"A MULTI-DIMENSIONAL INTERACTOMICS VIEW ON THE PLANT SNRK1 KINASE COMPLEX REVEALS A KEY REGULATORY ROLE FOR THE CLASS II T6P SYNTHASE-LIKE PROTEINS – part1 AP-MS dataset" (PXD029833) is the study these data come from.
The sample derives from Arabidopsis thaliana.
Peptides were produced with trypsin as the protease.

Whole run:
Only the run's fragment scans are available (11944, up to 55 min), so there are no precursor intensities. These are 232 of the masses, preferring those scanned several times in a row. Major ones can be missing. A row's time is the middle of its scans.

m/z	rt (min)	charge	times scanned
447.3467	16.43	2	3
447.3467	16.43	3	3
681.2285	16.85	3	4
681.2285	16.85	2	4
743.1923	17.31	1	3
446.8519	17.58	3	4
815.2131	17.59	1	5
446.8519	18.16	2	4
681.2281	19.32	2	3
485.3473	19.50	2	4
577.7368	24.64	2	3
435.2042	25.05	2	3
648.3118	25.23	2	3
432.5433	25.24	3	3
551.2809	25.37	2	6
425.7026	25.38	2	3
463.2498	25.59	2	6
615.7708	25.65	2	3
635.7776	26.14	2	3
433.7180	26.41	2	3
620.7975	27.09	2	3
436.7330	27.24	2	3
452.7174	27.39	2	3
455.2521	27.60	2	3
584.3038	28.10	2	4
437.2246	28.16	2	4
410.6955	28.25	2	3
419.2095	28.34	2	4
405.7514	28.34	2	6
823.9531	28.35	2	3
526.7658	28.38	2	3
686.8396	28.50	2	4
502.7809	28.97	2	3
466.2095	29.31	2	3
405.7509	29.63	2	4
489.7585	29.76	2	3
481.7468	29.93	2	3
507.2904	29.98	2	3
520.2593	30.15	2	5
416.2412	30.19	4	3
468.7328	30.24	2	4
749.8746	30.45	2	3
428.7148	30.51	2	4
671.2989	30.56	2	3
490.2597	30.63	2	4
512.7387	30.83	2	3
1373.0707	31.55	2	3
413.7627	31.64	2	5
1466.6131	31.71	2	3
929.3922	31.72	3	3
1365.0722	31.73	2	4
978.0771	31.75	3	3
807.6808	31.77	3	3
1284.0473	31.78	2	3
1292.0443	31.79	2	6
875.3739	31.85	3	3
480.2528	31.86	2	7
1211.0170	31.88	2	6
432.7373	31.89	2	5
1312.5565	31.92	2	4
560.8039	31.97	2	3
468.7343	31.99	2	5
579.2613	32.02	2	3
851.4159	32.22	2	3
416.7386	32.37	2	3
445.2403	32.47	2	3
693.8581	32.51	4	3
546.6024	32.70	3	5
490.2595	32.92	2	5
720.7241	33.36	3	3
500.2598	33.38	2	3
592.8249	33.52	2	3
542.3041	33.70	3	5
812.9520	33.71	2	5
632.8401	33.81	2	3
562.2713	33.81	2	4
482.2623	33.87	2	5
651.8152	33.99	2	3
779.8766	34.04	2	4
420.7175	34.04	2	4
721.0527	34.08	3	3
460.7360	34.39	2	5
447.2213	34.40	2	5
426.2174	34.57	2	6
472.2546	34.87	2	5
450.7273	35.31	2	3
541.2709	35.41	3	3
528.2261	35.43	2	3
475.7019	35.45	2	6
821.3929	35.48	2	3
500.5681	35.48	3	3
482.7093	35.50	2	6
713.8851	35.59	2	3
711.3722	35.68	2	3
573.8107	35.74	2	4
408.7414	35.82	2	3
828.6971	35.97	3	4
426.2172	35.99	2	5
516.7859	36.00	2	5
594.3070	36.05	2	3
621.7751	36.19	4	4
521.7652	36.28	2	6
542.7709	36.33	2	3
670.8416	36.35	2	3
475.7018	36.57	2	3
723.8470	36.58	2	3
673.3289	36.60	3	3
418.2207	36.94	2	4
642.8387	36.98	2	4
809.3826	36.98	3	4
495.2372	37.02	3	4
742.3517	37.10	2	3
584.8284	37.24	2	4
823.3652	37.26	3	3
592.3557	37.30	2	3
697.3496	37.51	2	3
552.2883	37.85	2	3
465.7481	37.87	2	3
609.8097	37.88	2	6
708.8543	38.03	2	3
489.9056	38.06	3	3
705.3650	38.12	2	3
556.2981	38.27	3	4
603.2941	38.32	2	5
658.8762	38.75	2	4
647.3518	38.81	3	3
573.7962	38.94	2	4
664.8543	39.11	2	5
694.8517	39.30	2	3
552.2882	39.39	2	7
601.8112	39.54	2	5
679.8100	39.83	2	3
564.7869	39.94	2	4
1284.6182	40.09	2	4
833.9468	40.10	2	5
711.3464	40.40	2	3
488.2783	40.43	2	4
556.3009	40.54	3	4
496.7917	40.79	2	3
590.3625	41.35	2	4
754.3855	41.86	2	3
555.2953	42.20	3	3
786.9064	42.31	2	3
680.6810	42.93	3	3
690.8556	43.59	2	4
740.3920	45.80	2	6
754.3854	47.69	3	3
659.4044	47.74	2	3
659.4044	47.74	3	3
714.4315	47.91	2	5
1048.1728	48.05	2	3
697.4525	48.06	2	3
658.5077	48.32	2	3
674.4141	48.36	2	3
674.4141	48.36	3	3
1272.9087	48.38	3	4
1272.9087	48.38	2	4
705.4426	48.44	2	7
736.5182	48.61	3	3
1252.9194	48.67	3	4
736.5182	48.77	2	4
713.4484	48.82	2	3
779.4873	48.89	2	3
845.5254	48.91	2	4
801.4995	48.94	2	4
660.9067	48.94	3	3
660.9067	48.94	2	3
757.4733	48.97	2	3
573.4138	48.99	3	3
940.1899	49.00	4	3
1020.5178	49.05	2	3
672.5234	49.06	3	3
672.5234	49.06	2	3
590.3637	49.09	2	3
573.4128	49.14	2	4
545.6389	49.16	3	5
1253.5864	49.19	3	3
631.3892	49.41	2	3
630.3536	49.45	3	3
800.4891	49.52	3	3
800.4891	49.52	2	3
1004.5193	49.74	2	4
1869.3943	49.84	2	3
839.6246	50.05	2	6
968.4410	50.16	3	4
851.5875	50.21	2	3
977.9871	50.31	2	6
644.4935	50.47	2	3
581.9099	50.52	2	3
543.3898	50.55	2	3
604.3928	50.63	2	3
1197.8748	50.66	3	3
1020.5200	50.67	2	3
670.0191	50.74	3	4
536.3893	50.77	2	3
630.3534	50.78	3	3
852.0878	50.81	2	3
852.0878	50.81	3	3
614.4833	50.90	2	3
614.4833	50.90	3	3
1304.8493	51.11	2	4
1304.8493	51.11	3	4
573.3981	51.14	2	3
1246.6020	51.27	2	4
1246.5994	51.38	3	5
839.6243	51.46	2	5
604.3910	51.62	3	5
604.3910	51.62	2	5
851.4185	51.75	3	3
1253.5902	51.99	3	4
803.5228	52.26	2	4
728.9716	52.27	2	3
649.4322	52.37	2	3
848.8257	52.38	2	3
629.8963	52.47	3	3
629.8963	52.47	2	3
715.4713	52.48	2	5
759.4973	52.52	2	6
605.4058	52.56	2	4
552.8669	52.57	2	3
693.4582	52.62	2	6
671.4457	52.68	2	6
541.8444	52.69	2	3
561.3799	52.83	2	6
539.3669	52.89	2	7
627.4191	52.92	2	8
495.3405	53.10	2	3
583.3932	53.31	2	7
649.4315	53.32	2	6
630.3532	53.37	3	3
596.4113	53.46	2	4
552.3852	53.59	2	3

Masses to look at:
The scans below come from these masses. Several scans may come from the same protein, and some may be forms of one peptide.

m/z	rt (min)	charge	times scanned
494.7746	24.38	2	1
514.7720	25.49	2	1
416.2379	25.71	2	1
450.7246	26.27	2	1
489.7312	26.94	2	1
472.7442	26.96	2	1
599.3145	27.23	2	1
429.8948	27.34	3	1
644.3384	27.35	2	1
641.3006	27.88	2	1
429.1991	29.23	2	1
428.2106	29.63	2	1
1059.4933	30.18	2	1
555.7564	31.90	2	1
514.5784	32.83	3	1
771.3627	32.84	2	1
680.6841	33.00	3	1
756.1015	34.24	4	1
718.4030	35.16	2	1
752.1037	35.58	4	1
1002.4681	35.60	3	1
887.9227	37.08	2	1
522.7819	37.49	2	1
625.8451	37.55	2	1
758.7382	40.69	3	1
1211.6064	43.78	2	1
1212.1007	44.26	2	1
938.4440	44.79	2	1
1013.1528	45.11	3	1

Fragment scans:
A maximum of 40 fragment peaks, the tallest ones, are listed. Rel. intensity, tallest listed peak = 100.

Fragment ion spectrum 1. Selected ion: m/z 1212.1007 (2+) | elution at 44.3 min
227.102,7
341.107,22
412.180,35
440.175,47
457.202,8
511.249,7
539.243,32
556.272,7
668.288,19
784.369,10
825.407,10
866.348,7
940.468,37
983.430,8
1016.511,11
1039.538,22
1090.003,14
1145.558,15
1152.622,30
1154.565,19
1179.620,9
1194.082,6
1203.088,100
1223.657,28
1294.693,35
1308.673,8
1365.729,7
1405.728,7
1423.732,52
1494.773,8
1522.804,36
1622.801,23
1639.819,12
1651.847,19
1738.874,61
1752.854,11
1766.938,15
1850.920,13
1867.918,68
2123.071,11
Peak labels: 784.37 = y7, 940.47 = y8, 1039.54 = y9, 1152.62 = y10, 1223.66 = y11, 1294.69 = y12, 1423.73 = y13, 1522.80 = y14, 1651.85 = y15, 1738.87 = y16, 1867.92 = y17, 2123.07 = y20, 457.20 = b5, 556.27 = b6, 1639.82 = b16, 1154.57 = b22(2+), 227.10 = y2-H2O, 1405.73 = y13-H2O, 341.11 = b4-NH3, 440.18 = b5-NH3, 539.24 = b6-NH3, 668.29 = b7-NH3, 983.43 = b10-NH3, 1622.80 = b16-NH3, 1016.51 = b20-H2O(2+), 1145.56 = b22-H2O(2+), 1203.09 = precursor-H2O(2+)
Ranking:
  QGN(+0.98)GVVESEVEAALVRPVVDEEP (prob. 0.95)
From: DEAD-box ATP-dependent RNA helicase 40 (RH40, Q9SQV1)

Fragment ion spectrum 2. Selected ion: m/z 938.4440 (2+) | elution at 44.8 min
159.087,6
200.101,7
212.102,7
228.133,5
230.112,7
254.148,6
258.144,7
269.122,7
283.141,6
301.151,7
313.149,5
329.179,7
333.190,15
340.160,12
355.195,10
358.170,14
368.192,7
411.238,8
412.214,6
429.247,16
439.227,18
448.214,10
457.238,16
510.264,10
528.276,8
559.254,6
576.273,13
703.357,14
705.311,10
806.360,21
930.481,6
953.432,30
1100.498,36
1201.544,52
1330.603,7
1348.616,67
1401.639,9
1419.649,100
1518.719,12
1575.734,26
Peak labels: 333.19 = y2, 448.21 = y3, 576.27 = y4, 705.31 = y5, 806.36 = y6, 953.43 = y7, 1100.50 = y8, 1201.54 = y9, 1348.62 = y10, 1419.65 = y11, 1518.72 = y12, 1575.73 = y13, 200.10 = b3, 301.15 = b4, 358.17 = b5, 457.24 = b6, 528.28 = b7, 559.25 = y4-NH3, 1330.60 = y10-H2O, 1401.64 = y11-H2O, 283.14 = b4-H2O, 340.16 = b5-H2O, 439.23 = b6-H2O, 510.26 = b7-H2O, 212.10 = int. GAT-H2O, 228.13 = int. GVA, 230.11 = int. GAT, 258.14 = int. TGV, 329.18 = int. ATGV
Ranking:
  AGATGVAFTFFTEQDWK (prob. 0.99)
From: DEAD-box ATP-dependent RNA helicase 40 (RH40, Q9SQV1)

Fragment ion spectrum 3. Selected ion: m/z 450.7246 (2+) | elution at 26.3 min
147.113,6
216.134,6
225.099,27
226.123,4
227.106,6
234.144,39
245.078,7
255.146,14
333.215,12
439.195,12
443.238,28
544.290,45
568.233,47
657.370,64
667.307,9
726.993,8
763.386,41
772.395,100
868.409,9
Peak labels: 147.11 = y1, 234.14 = y2, 333.22 = y3, 763.39 = y7, 225.10 = b2, 439.20 = b4, 568.23 = b5, 667.31 = b6, 216.13 = y2-H2O, 245.08 = int. DE
Ranking:
  HSVDEVSK (prob. 0.99)
From: Serine-threonine kinase receptor-associated protein (At1g52730, Q9SSS7)
Probable co-eluting peptide: KDITGNPR [z=2] - 443.24 = y4, 544.29 = y5, 657.37 = y6, 772.40 = y7

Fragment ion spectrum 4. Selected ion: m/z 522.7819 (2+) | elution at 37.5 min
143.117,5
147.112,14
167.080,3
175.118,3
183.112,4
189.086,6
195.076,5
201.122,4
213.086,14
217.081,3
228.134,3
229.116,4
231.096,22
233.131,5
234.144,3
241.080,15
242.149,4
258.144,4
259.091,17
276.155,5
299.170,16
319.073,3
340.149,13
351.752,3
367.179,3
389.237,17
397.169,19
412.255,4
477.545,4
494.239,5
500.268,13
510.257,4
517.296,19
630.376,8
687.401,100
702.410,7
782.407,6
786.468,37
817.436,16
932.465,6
Peak labels: 147.11 = y1, 276.16 = y2, 389.24 = y3, 517.30 = y4, 630.38 = y5, 687.40 = y6, 786.47 = y7, 259.09 = b2, 258.14 = y2-H2O, 500.27 = y4-NH3, 241.08 = b2-H2O, 340.15 = b3-H2O, 397.17 = b4-H2O, 510.26 = b5-H2O, 231.10 = a2, 201.12 = int. EV-CO, 229.12 = int. EV, 242.15 = int. LQ, 299.17 = int. GLQ, 412.26 = int. GLQL
Ranking:
  EEVGLQLEK (prob. 0.99)
From: Chaperonin 60 subunit beta 3, chloroplastic (CPN60B3, C0Z361)

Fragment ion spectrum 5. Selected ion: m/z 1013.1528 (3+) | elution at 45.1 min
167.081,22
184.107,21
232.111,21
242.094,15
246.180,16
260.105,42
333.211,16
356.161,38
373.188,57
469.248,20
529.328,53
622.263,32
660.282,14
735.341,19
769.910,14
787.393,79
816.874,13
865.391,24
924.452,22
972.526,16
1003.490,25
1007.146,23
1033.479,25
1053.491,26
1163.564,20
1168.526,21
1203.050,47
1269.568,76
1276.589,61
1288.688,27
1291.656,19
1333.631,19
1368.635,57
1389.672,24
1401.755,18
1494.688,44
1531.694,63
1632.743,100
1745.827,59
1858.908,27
Peak labels: 246.18 = y2, 787.39 = y6, 924.45 = y7, 1053.49 = y8, 1168.53 = y9, 1269.57 = y10, 1368.64 = y11, 1531.69 = y12, 1632.74 = y13, 816.87 = y13(2+), 1745.83 = y14, 1858.91 = y15, 1203.05 = y20(2+), 1276.59 = y21(2+), 1389.67 = y23(2+), 260.11 = b2, 373.19 = b3, 242.09 = b2-H2O, 356.16 = b3-NH3, 469.25 = b4-NH3, 232.11 = a2, 1007.15 = precursor-H2O(3+)
Ranking:
  QMLLFSSDQELLTYVTDEHPEWEVK (prob. 0.99)
From: 26S proteasome non-ATPase regulatory subunit 8 homolog A (RPN12A, Q9SGW3)

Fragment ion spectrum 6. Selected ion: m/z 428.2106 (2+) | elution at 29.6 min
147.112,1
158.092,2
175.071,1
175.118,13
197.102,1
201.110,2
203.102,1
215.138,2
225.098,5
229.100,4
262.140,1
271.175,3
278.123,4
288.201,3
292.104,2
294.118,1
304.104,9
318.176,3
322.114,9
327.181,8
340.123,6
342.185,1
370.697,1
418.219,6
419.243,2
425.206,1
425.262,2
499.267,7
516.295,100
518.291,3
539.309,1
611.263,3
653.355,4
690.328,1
Peak labels: 175.12 = y1, 288.20 = y2, 419.24 = y3, 516.30 = y4, 653.36 = y5, 327.18 = y5(2+), 370.70 = y6(2+), 340.12 = b3, 158.09 = y1-NH3, 271.18 = y2-NH3, 499.27 = y4-NH3, 322.11 = b3-H2O, 175.07 = a2, 197.10 = int. SH-CO, 225.10 = int. SH, 229.10 = int. PM, 342.19 = int. PML
Ranking:
  DSHPMLR (prob. 0.99)
From: Serine-threonine kinase receptor-associated protein (At1g52730, Q9SSS7)

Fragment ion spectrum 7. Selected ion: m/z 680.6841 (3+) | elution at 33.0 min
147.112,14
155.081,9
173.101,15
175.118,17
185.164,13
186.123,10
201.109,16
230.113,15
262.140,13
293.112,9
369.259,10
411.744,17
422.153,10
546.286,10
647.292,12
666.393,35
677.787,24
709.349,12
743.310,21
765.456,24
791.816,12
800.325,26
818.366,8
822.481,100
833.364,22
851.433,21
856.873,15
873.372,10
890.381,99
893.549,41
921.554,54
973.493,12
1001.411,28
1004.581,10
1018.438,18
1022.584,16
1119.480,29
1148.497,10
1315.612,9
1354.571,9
Peak labels: 147.11 = y1, 647.29 = y5, 833.36 = y7, 890.38 = y8, 1018.44 = y9, 1119.48 = y10, 369.26 = b3, 666.39 = b6, 765.46 = b7, 822.48 = b8, 411.74 = b8(2+), 921.55 = b9, 1022.58 = b10, 873.37 = y8-NH3, 1001.41 = y9-NH3, 1004.58 = b10-H2O, 185.16 = a2, 893.55 = a9, 230.11 = int. TQ
Ranking:
  VIRPAEVGVTQGGENQEEK (prob. 0.99)
From: GrpE protein homolog 2, mitochondrial (Mge2, Q8LB47)

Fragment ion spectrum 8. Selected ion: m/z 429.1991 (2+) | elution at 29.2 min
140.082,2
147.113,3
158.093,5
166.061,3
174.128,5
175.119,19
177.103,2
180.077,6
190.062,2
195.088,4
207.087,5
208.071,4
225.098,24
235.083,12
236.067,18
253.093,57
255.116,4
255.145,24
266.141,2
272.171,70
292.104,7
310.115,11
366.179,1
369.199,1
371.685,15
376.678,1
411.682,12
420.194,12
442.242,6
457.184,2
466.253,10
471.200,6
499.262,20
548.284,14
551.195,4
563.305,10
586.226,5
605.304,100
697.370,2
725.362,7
Peak labels: 175.12 = y1, 272.17 = y2, 548.28 = y4, 605.30 = y5, 371.69 = y6(2+), 253.09 = b2, 310.12 = b3, 457.18 = b4, 586.23 = b5, 158.09 = y1-NH3, 255.15 = y2-NH3, 235.08 = b2-H2O, 292.10 = b3-H2O, 225.10 = a2, 420.19 = precursor-H2O(2+), 195.09 = int. HG, 471.20 = int. HGFE
Ranking:
  DHGFEPR (prob. 0.99)
From: hypothetical protein (AT9943_LOCUS19749, A0A7G2FG86)
Probable co-eluting peptide: RGLDGPEPPHGR [z=3] - 369.20 = y3, 442.24 = b4, 466.25 = y4, 499.26 = b5, 563.31 = y5, 725.36 = b7

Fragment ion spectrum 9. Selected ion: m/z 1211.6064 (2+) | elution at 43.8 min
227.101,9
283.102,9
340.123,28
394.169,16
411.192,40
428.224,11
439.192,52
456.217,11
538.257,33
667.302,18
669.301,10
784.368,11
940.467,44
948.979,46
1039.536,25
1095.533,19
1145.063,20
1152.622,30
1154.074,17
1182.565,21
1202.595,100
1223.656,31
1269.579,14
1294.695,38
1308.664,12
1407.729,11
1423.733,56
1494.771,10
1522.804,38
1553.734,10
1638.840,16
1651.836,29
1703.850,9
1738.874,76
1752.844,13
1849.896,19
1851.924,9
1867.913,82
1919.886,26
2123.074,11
Compared with scan 1, this peptide measures about 0.99 Da lighter. Shared peaks include that scan's y11, y12, y13, y14, y15, y16, y17 and y20. Shifted by that mass, divided by the ion's charge: that scan's b5 to 456.22, b16 to 1638.84, b22(2+) to 1154.07.
Peak labels: 784.37 = y7, 940.47 = y8, 1039.54 = y9, 1152.62 = y10, 1223.66 = y11, 1294.70 = y12, 1423.73 = y13, 1522.80 = y14, 1651.84 = y15, 1738.87 = y16, 1867.91 = y17, 2123.07 = y20, 456.22 = b5, 1638.84 = b16, 1154.07 = b22(2+), 227.10 = y2-H2O, 669.30 = y6-H2O, 1849.90 = y17-H2O, 283.10 = b3-NH3, 340.12 = b4-NH3, 439.19 = b5-NH3, 538.26 = b6-NH3, 667.30 = b7-NH3, 1145.06 = b22-H2O(2+), 428.22 = a5, 1202.60 = precursor-H2O(2+)
Ranking:
  QGNGVVESEVEAALVRPVVDEEP (prob. 0.99)
From: DEAD-box ATP-dependent RNA helicase 40 (RH40, Q9SQV1)

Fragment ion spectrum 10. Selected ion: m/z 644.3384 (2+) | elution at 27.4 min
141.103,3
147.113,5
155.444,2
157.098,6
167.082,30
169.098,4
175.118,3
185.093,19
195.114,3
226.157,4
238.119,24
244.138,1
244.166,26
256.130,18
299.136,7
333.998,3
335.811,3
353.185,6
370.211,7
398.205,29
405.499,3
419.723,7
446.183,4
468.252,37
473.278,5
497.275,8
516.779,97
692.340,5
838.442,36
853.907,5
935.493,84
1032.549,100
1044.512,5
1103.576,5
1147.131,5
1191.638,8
Peak labels: 147.11 = y1, 244.17 = y2, 838.44 = y8, 419.72 = y8(2+), 935.49 = y9, 468.25 = y9(2+), 1032.55 = y10, 516.78 = y10(2+), 1103.58 = y11, 185.09 = b2, 256.13 = b3, 353.19 = b4, 1044.51 = b11, 226.16 = y2-H2O, 167.08 = b2-H2O, 238.12 = b3-H2O, 157.10 = a2, 141.10 = int. AP-CO, 169.10 = int. AP, 195.11 = int. PP
Ranking:
  PSAPPPHSATTPK (prob. 0.99)
From: DEAD-box ATP-dependent RNA helicase 40 (RH40, Q9SQV1)

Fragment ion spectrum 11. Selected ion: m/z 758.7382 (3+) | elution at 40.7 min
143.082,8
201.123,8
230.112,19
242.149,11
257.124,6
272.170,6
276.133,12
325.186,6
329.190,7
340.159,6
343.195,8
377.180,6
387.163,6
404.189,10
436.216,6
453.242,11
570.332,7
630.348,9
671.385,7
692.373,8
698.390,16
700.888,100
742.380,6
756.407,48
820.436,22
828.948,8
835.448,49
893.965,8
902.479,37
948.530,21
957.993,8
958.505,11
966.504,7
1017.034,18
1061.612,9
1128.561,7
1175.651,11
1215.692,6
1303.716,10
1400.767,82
Peak labels: 272.17 = y2, 329.19 = y3, 570.33 = y5, 698.39 = y6, 835.45 = y7, 948.53 = y8, 1061.61 = y9, 1175.65 = y10, 1303.72 = y12, 1400.77 = y13, 700.89 = y13(2+), 828.95 = y15(2+), 902.48 = y16(2+), 966.50 = y17(2+), 1017.03 = y18(2+), 143.08 = b2, 242.15 = b3, 343.20 = b4, 692.37 = y13-NH3(2+), 756.41 = y14-NH3(2+), 820.44 = y15-NH3(2+), 893.97 = y16-NH3(2+), 957.99 = y17-NH3(2+), 325.19 = b4-H2O, 453.24 = b5-H2O, 201.12 = int. VT, 230.11 = int. TQ, 257.12 = int. QQ, 276.13 = int. QF, 340.16 = int. PGAN, 377.18 = int. TQF, 404.19 = int. QFQ
Ranking:
  AAVTQFQQPGANLIHQQLGPR (prob. 0.99)
From: DEAD-box ATP-dependent RNA helicase 40 (RH40, Q9SQV1)

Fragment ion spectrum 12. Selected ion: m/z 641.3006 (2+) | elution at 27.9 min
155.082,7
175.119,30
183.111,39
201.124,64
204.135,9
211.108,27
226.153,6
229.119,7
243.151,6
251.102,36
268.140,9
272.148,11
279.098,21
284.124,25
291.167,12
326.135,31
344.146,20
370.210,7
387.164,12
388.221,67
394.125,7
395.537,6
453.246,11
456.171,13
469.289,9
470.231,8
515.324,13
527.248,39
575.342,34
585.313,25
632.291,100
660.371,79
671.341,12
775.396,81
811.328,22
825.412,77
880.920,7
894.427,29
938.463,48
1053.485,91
Peak labels: 204.14 = y2, 291.17 = y3, 388.22 = y4, 660.37 = y7, 775.40 = y8, 938.46 = y9, 1053.49 = y10, 527.25 = y10(2+), 229.12 = b2, 344.15 = b3, 370.21 = y4-H2O, 211.11 = b2-H2O, 326.14 = b3-H2O, 201.12 = a2, 226.15 = int. KP, 251.10 = int. DY-CO, 279.10 = int. DY, 394.13 = int. DYD
Ranking:
  EVDYDGSKPSGK (prob. 0.99)
From: hypothetical protein (AT9943_LOCUS5034, A0A7G2E565)

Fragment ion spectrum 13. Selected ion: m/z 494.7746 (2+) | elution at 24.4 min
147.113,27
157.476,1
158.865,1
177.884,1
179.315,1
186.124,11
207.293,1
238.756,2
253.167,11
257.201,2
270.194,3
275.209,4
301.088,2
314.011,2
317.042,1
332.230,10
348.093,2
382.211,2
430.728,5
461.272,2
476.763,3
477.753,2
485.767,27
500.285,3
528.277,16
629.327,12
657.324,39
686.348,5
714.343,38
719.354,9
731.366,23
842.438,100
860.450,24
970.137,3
Peak labels: 147.11 = y1, 275.21 = y2, 332.23 = y3, 461.27 = y4, 719.35 = y6, 270.19 = b2, 528.28 = b4, 657.32 = b5, 714.34 = b6, 842.44 = b7, 253.17 = b2-NH3, 382.21 = b3-NH3, 500.29 = a4, 629.33 = a5, 686.35 = a6, 485.77 = precursor-H2O(2+), 186.12 = int. GK
Ranking:
  LREEEGKK (prob. 0.99)
From: Ubiquitin carboxyl-terminal hydrolase 6 (UBP6, Q949Y0)

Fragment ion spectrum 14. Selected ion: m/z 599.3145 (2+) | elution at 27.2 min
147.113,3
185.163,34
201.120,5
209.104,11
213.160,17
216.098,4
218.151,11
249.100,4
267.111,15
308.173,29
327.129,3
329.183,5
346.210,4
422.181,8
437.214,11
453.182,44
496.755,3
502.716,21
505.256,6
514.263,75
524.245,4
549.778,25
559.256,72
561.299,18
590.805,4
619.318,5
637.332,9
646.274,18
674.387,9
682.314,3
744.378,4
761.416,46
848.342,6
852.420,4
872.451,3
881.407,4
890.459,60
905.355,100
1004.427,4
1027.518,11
Peak labels: 147.11 = y1, 218.15 = y2, 346.21 = y3, 561.30 = y5, 674.39 = y6, 761.42 = y7, 890.46 = y8, 1027.52 = y9, 514.26 = y9(2+), 549.78 = y10(2+), 308.17 = b3, 437.21 = b4, 524.25 = b5, 637.33 = b6, 852.42 = b8, 329.18 = y3-NH3, 872.45 = y8-H2O, 505.26 = y9-H2O(2+), 619.32 = b6-H2O, 590.81 = precursor-NH3(2+), 209.10 = int. AH, 216.10 = int. SQ, 249.10 = int. HE-H2O, 267.11 = int. HE
Ranking:
  VAHESISQQAK (prob. 0.99)
From: hypothetical protein (AT9943_LOCUS22086, A0A5S9YDZ0)

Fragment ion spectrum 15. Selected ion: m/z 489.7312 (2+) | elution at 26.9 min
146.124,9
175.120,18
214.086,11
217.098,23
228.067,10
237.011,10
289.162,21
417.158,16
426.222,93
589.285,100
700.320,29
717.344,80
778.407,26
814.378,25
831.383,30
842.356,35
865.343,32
Peak labels: 175.12 = y1, 289.16 = y2, 426.22 = y3, 589.29 = y4, 717.34 = y5, 831.38 = y6, 700.32 = y5-NH3
Ranking:
  FNQYHNR (prob. 0.99)
From: Eukaryotic translation initiation factor 3 subunit D (At5g44320, Q9FKV6)

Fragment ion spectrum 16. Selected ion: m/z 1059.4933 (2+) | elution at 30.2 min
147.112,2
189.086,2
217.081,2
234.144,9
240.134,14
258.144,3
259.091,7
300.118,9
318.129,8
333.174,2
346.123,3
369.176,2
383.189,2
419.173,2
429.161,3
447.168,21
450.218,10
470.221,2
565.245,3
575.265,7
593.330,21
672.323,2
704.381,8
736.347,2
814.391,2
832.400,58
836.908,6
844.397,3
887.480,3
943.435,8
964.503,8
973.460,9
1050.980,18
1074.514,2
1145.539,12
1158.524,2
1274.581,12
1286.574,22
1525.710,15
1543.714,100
Peak labels: 147.11 = y1, 234.14 = y2, 450.22 = y4, 565.25 = y5, 832.40 = y8, 1145.54 = y11, 1274.58 = y12, 1543.71 = y15, 189.09 = b2, 318.13 = b3, 447.17 = b4, 575.27 = b5, 672.32 = b6, 844.40 = b8, 1158.52 = b11, 1286.57 = b12, 814.39 = y8-H2O, 943.44 = y9-NH3, 1525.71 = y15-H2O, 300.12 = b3-H2O, 429.16 = b4-H2O, 419.17 = a4, 1050.98 = precursor-NH3(2+), 217.08 = int. SE, 240.13 = int. EK-H2O, 258.14 = int. EK, 259.09 = int. EE, 346.12 = int. SEE, 383.19 = int. PGLD, 470.22 = int. PTAEA
Ranking:
  TSEEKPTAEANQPGLDSESK (prob. 0.99)
From: GrpE protein homolog 2, mitochondrial (Mge2, Q8LB47)

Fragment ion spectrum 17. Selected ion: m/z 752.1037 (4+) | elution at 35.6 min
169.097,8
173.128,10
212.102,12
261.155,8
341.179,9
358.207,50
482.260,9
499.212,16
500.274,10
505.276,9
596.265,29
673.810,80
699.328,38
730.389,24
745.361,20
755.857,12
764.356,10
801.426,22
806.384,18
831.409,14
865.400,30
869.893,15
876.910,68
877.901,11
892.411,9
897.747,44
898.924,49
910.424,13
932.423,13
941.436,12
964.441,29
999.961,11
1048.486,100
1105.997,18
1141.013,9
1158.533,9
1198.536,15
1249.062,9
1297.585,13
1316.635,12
Peak labels: 261.16 = y2, 358.21 = y3, 505.28 = y4, 730.39 = y7, 801.43 = y8, 1316.64 = y13, 755.86 = y15(2+), 806.38 = y16(2+), 898.92 = y18(2+), 964.44 = y19(2+), 999.96 = y20(2+), 1048.49 = y21(2+), 699.33 = y21(3+), 1106.00 = y22(2+), 1198.54 = y24(2+), 1249.06 = y25(2+), 1297.59 = y26(2+), 865.40 = y26(3+), 897.75 = y27(3+), 910.42 = b10, 341.18 = y3-NH3, 892.41 = b10-H2O, 173.13 = a2, 169.10 = int. PA, 212.10 = int. PN, 499.21 = int. PTNAD, 596.27 = int. PPTNAD
Ranking:
  ISGGPPTNADPAMGQTGHGTYGHAGPAFPNK (prob. 0.99)
From: DEAD-box ATP-dependent RNA helicase 40 (RH40, Q9SQV1)

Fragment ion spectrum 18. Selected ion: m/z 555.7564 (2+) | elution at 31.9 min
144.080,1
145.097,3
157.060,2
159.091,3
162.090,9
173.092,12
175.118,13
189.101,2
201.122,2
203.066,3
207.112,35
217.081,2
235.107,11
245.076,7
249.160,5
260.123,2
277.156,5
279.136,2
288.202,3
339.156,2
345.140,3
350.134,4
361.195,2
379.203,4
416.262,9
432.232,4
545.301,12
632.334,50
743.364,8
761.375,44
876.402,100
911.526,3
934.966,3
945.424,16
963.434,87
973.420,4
Peak labels: 175.12 = y1, 288.20 = y2, 416.26 = y3, 545.30 = y4, 632.33 = y5, 761.38 = y6, 876.40 = y7, 963.43 = y8, 235.11 = b2, 350.13 = b3, 743.36 = y6-H2O, 945.42 = y8-H2O, 207.11 = a2, 203.07 = int. SD, 217.08 = int. ES, 245.08 = int. DE, 345.14 = int. SEQ
Ranking:
  FSDESEQIR (prob. 0.99)
From: Polyadenylate-binding protein RBP45B (RBP45B, Q9SAB3)

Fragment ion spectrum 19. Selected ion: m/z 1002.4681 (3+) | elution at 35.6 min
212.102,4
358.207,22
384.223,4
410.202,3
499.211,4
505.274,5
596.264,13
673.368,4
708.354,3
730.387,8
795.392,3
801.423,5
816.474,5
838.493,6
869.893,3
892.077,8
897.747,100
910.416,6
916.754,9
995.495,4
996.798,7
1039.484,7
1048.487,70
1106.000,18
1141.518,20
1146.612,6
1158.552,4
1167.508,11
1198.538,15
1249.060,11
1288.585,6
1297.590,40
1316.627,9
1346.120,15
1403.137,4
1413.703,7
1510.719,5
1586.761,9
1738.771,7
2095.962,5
The same neutral mass as scan 17, at another charge and at about the same time. Shared peaks include that scan's y7, y8, y13, y21(2+), y22(2+), y24(2+), y25(2+) and y26(2+).
Peak labels: 358.21 = y3, 505.27 = y4, 673.37 = y6, 730.39 = y7, 801.42 = y8, 995.50 = y10, 1158.55 = y11, 1316.63 = y13, 1510.72 = y15, 2095.96 = y21, 1048.49 = y21(2+), 1106.00 = y22(2+), 1141.52 = y23(2+), 1198.54 = y24(2+), 1249.06 = y25(2+), 1297.59 = y26(2+), 1346.12 = y27(2+), 916.75 = y28(3+), 1403.14 = y29(2+), 795.39 = b9, 910.42 = b10, 1039.48 = y21-H2O(2+), 1288.59 = y26-H2O(2+), 996.80 = precursor-NH3(3+), 212.10 = int. PN, 410.20 = int. PPTN, 499.21 = int. PTNAD, 596.26 = int. PPTNAD
Ranking:
  ISGGPPTNADPAMGQTGHGTYGHAGPAFPNK (prob. 0.99)
From: DEAD-box ATP-dependent RNA helicase 40 (RH40, Q9SQV1)

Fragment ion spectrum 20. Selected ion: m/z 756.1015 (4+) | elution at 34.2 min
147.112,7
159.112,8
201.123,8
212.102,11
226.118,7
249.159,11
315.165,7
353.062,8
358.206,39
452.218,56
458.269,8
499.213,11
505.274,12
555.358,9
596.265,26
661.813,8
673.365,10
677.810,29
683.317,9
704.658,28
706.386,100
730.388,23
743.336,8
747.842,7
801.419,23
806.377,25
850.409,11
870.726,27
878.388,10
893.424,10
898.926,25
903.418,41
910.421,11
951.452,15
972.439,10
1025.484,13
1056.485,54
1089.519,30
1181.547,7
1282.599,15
Against scan 17, the neutral mass is about 15.99 Da heavier. Recurring here: scan 17's b10, y3, y4, y7, y8, y16(2+) and y18(2+). Shifted by that mass, divided by the ion's charge: scan 17's y19(2+) to 972.44, y21(2+) to 1056.49, y21(3+) to 704.66, y26(3+) to 870.73.
Peak labels: 147.11 = y1, 358.21 = y3, 505.27 = y4, 673.37 = y6, 730.39 = y7, 801.42 = y8, 806.38 = y16(2+), 898.93 = y18(2+), 972.44 = y19(2+), 1056.49 = y21(2+), 704.66 = y21(3+), 870.73 = y26(3+), 201.12 = b2, 315.17 = b4, 910.42 = b10, 212.10 = int. PN, 226.12 = int. AGP, 499.21 = int. PTNAD, 596.27 = int. PPTNAD
Ranking:
  ISGGPPTNADPAM(+15.99)GQTGHGTYGHAGPAFPNK (prob. 0.90)
From: DEAD-box ATP-dependent RNA helicase 40 (RH40, Q9SQV1)

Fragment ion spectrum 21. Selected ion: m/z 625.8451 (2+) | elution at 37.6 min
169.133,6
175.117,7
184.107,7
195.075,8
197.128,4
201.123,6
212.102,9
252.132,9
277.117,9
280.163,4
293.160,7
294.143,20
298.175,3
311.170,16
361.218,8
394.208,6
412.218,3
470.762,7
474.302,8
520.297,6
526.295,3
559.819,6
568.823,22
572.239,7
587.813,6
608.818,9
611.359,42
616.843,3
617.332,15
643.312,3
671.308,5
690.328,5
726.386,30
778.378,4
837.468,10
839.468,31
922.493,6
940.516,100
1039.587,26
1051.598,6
Peak labels: 175.12 = y1, 361.22 = y3, 474.30 = y4, 611.36 = y5, 726.39 = y6, 839.47 = y7, 940.52 = y8, 470.76 = y8(2+), 1039.59 = y9, 520.30 = y9(2+), 568.82 = y10(2+), 212.10 = b2, 311.17 = b3, 412.22 = b4, 559.82 = y10-H2O(2+), 195.08 = b2-NH3, 293.16 = b3-H2O, 294.14 = b3-NH3, 394.21 = b4-H2O, 184.11 = a2, 616.84 = precursor-H2O(2+), 617.33 = precursor-NH3(2+), 169.13 = int. PV-CO, 197.13 = int. PV, 201.12 = int. VT, 280.16 = int. PVT-H2O, 298.18 = int. PVT
Ranking:
  NPVTLDHLSVR (prob. 0.99)
From: Small nuclear ribonucleoprotein SmD1b (SMD1B, Q9SY09)

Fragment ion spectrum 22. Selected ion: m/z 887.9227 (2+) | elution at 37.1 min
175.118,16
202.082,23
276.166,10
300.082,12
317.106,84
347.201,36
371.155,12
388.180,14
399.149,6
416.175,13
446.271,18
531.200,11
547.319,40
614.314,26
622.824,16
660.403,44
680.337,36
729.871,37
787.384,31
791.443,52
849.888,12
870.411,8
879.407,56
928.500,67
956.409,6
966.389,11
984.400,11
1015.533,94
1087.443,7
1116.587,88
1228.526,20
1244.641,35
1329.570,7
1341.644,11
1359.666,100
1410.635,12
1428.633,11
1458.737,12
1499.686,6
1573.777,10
Peak labels: 175.12 = y1, 276.17 = y2, 347.20 = y3, 446.27 = y4, 547.32 = y5, 660.40 = y6, 791.44 = y7, 928.50 = y8, 1015.53 = y9, 1116.59 = y10, 1244.64 = y11, 622.82 = y11(2+), 1359.67 = y12, 680.34 = y12(2+), 1458.74 = y13, 729.87 = y13(2+), 787.38 = y14(2+), 202.08 = b2, 317.11 = b3, 416.18 = b4, 531.20 = b5, 984.40 = b9, 1228.53 = b11, 1329.57 = b12, 1428.63 = b13, 1499.69 = b14, 614.31 = y11-NH3(2+), 1341.64 = y12-H2O, 300.08 = b3-NH3, 399.15 = b4-NH3, 966.39 = b9-H2O, 1410.64 = b13-H2O, 388.18 = a4, 956.41 = a9, 879.41 = precursor-NH3(2+)
Ranking:
  SNDVDQTSHMLTVATR (prob. 0.99)
From: Ubiquitin carboxyl-terminal hydrolase 6 (UBP6, Q949Y0)

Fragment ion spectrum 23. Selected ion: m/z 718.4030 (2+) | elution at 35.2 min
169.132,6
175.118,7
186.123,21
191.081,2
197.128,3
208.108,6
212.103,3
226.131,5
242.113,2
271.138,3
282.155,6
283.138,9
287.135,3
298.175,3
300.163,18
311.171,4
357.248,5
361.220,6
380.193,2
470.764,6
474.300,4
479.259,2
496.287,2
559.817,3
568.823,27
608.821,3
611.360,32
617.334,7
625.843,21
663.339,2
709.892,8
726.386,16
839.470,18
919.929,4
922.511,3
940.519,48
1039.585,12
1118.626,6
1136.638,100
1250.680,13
Against scan 21, the neutral mass is about 185.12 Da heavier. Recurring here: scan 21's y4, y5, y6, y7, y8, y8(2+), y9 and y10(2+). Moved by the same mass: that scan's b3 to 496.29 (b5 here).
Peak labels: 175.12 = y1, 361.22 = y3, 474.30 = y4, 611.36 = y5, 726.39 = y6, 839.47 = y7, 940.52 = y8, 470.76 = y8(2+), 1039.59 = y9, 1136.64 = y10, 568.82 = y10(2+), 1250.68 = y11, 625.84 = y11(2+), 186.12 = b2, 300.16 = b3, 496.29 = b5, 922.51 = y8-H2O, 1118.63 = y10-H2O, 559.82 = y10-H2O(2+), 617.33 = y11-NH3(2+), 282.16 = b3-H2O, 283.14 = b3-NH3, 380.19 = b4-NH3, 479.26 = b5-NH3, 709.89 = precursor-NH3(2+), 169.13 = int. PV-CO, 197.13 = int. PV, 212.10 = int. NP, 298.18 = int. PVT, 311.17 = int. NPV, 663.34 = int. PVTLDH
Ranking:
  GKNPVTLDHLSVR (prob. 0.99)
From: Small nuclear ribonucleoprotein SmD1b (SMD1B, Q9SY09)

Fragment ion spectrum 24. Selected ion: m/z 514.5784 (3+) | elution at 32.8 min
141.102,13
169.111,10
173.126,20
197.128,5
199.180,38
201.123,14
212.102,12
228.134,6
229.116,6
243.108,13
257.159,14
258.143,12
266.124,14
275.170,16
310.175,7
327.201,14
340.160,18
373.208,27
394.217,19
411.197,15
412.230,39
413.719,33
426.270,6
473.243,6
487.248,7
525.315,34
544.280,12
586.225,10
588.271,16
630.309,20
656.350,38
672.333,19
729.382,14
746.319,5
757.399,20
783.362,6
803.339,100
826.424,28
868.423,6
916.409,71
Peak labels: 275.17 = y2, 412.23 = y3, 525.32 = y4, 656.35 = y5, 757.40 = y6, 411.20 = b4, 257.16 = y2-H2O, 258.14 = y2-NH3, 394.22 = y3-H2O, 868.42 = y7-NH3, 141.10 = a2, 340.16 = int. PNQ, 586.23 = int. PNQMD
Ranking:
  APNQMDQTMLHQK (prob. 0.99)
From: DEAD-box ATP-dependent RNA helicase 40 (RH40, Q9SQV1)

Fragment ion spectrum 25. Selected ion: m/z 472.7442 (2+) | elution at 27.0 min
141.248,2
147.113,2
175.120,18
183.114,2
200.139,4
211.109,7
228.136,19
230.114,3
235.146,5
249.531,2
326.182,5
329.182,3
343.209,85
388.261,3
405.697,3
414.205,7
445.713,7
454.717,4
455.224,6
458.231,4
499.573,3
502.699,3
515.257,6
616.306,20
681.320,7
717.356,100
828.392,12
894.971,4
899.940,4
Peak labels: 175.12 = y1, 343.21 = y3, 458.23 = y4, 515.26 = y5, 616.31 = y6, 717.36 = y7, 228.14 = b2, 329.18 = b3, 326.18 = y3-NH3, 828.39 = y8-NH3, 414.21 = y8-H2O(2+), 211.11 = b2-NH3, 681.32 = b7-H2O, 200.14 = a2, 230.11 = int. QT
Ranking:
  VQTTGDPAR (prob. 0.99)
From: RNApolymerase 14 kDa subunit (RPC14, A8MRK9)

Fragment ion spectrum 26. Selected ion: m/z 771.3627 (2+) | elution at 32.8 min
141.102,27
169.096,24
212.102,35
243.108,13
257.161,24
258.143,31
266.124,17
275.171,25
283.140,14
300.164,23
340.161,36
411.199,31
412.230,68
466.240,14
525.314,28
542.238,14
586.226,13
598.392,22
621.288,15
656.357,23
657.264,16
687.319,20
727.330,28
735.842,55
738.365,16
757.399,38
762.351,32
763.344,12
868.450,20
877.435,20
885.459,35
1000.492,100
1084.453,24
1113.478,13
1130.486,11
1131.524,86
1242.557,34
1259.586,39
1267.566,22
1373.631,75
The same neutral mass as scan 24, in a different charge state and at about the same time. Recurring here: that scan's b4, y2, y3, y4, y5 and y6.
Peak labels: 275.17 = y2, 412.23 = y3, 525.31 = y4, 656.36 = y5, 757.40 = y6, 885.46 = y7, 1000.49 = y8, 1131.52 = y9, 1259.59 = y10, 1373.63 = y11, 687.32 = y11(2+), 735.84 = y12(2+), 169.10 = b2, 283.14 = b3, 411.20 = b4, 542.24 = b5, 657.26 = b6, 1130.49 = b10, 1267.57 = b11, 257.16 = y2-H2O, 258.14 = y2-NH3, 1242.56 = y10-NH3, 621.29 = y10-H2O(2+), 727.33 = y12-NH3(2+), 1113.48 = b10-NH3, 141.10 = a2, 762.35 = precursor-H2O(2+), 212.10 = int. PN, 243.11 = int. NQ, 266.12 = int. HQ, 340.16 = int. PNQ, 586.23 = int. PNQMD
Ranking:
  APNQMDQTMLHQK (prob. 0.99)
From: DEAD-box ATP-dependent RNA helicase 40 (RH40, Q9SQV1)

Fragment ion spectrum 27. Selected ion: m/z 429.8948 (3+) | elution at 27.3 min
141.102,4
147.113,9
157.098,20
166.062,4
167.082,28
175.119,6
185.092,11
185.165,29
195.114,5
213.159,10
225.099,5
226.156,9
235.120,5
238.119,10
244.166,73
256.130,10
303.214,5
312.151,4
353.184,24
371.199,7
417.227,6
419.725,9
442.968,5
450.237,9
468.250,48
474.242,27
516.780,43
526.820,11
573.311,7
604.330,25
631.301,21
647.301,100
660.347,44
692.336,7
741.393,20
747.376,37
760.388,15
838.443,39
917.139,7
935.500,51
The same neutral mass as scan 10, at another charge and at about the same time. The peaks in common include scan 10's b4, y1, y2, y8, y8(2+), y9, y9(2+) and y10(2+).
Peak labels: 147.11 = y1, 244.17 = y2, 604.33 = y6, 741.39 = y7, 371.20 = y7(2+), 838.44 = y8, 419.73 = y8(2+), 935.50 = y9, 468.25 = y9(2+), 516.78 = y10(2+), 185.09 = b2, 256.13 = b3, 353.18 = b4, 450.24 = b5, 226.16 = y2-H2O, 167.08 = b2-H2O, 238.12 = b3-H2O, 157.10 = a2, 195.11 = int. PP, 225.10 = int. HS, 235.12 = int. PH
Ranking:
  PSAPPPHSATTPK (prob. 0.99)
From: DEAD-box ATP-dependent RNA helicase 40 (RH40, Q9SQV1)

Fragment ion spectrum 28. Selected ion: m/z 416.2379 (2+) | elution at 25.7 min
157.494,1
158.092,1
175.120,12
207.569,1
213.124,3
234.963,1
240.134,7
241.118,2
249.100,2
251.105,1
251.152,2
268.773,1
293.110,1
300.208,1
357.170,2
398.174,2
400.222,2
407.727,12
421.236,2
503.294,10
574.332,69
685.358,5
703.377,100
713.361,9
Peak labels: 175.12 = y1, 503.29 = y5, 574.33 = y6, 703.38 = y7, 400.22 = b4, 158.09 = y1-NH3, 685.36 = y7-H2O, 240.13 = b2-H2O, 241.12 = b2-NH3, 407.73 = precursor-NH3(2+)
Ranking:
  KEAAGISR (prob. 0.45)
  KEASQLR (prob. 0.45)
Another sequence also explains some of the peaks.
From: Large ribosomal subunit protein bL33c (rpl33, P56796), if the peptide is right

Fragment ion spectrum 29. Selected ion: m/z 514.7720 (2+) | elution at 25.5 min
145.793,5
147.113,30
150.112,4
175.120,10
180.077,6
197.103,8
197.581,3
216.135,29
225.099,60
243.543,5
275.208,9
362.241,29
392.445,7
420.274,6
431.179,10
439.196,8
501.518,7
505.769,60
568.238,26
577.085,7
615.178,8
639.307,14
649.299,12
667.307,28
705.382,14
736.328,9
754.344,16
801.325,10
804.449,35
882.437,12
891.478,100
Against scan 3, this peptide measures about 128.09 Da heavier. Shared peaks include that scan's b2, b4, b5, b6 and y1. Shifted by that mass: scan 3's y2 to 362.24 (y3 here), y7 to 891.48 (y8 here).
Peak labels: 147.11 = y1, 275.21 = y2, 362.24 = y3, 705.38 = y6, 804.45 = y7, 891.48 = y8, 225.10 = b2, 439.20 = b4, 568.24 = b5, 667.31 = b6, 754.34 = b7, 882.44 = b8, 649.30 = b6-H2O, 736.33 = b7-H2O, 197.10 = a2, 505.77 = precursor-H2O(2+), 216.14 = int. SK, 431.18 = int. SVDE
Ranking:
  HSVDEVSKK (prob. 0.99)
From: Serine-threonine kinase receptor-associated protein (At1g52730, Q9SSS7)

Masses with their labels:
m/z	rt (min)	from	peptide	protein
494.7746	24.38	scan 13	LREEEGKK	UBP6
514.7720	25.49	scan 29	HSVDEVSKK	Serine-threonine kinase receptor-associated protein (Q9SSS7)
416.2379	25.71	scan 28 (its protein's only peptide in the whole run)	KEAAGISR (only a guess)	rpl33, if the peptide is right (rests on one peptide)
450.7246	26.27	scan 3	HSVDEVSK	Serine-threonine kinase receptor-associated protein (Q9SSS7)
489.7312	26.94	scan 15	FNQYHNR	Eukaryotic translation initiation factor 3 subunit D (Q9FKV6)
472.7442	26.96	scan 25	VQTTGDPAR	RPC14
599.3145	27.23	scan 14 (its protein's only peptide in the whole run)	VAHESISQQAK	hypothetical protein (A0A5S9YDZ0) (rests on one peptide)
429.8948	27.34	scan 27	PSAPPPHSATTPK	RH40
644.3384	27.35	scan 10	PSAPPPHSATTPK	RH40
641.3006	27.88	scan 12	EVDYDGSKPSGK	hypothetical protein (A0A7G2E565)
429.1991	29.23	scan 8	DHGFEPR	hypothetical protein (A0A7G2FG86)
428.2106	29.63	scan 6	DSHPMLR	Serine-threonine kinase receptor-associated protein (Q9SSS7)
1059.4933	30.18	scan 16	TSEEKPTAEANQPGLDSESK	Mge2
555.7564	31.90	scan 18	FSDESEQIR	RBP45B
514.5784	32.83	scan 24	APNQMDQTMLHQK	RH40
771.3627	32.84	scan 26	APNQMDQTMLHQK	RH40
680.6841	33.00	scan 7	VIRPAEVGVTQGGENQEEK	Mge2
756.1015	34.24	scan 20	ISGGPPTNADPAM(+15.99)GQTGHGTYGHAGPAFPNK	RH40
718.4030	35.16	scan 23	GKNPVTLDHLSVR	SMD1B
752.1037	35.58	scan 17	ISGGPPTNADPAMGQTGHGTYGHAGPAFPNK	RH40
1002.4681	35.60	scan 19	ISGGPPTNADPAMGQTGHGTYGHAGPAFPNK	RH40
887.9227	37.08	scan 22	SNDVDQTSHMLTVATR	UBP6
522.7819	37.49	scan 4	EEVGLQLEK	CPN60B3
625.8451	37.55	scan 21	NPVTLDHLSVR	SMD1B
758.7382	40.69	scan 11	AAVTQFQQPGANLIHQQLGPR	RH40
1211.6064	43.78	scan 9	QGNGVVESEVEAALVRPVVDEEP	RH40
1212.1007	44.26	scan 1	QGN(+0.98)GVVESEVEAALVRPVVDEEP	RH40
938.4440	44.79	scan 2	AGATGVAFTFFTEQDWK	RH40
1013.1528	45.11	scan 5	QMLLFSSDQELLTYVTDEHPEWEVK	RPN12A

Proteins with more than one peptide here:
- Scans 1, 2, 9, 10, 11, 17, 19, 20, 24, 26 and 27: 6 peptides of DEAD-box ATP-dependent RNA helicase 40 (RH40, Q9SQV1). These scans cover residues 52-64, 281-314, 365-395, 773-789 and 1066-1088 of its 1088 residues.
- Scans 3, 6 and 29: 3 peptides of Serine-threonine kinase receptor-associated protein (At1g52730, Q9SSS7). These scans cover residues 40-46 and 316-324 of its 343 residues.
- Scans 7 and 16: 2 peptides of GrpE protein homolog 2, mitochondrial (Mge2, Q8LB47). These scans cover residues 87-106 and 304-322 of its 327 residues.
- Scans 13 and 22: 2 peptides of Ubiquitin carboxyl-terminal hydrolase 6 (UBP6, Q949Y0). These scans cover residues 141-156 and 354-361 of its 482 residues.
- Scans 21 and 23: 2 peptides of Small nuclear ribonucleoprotein SmD1b (SMD1B, Q9SY09). These scans cover residues 49-61 of its 116 residues.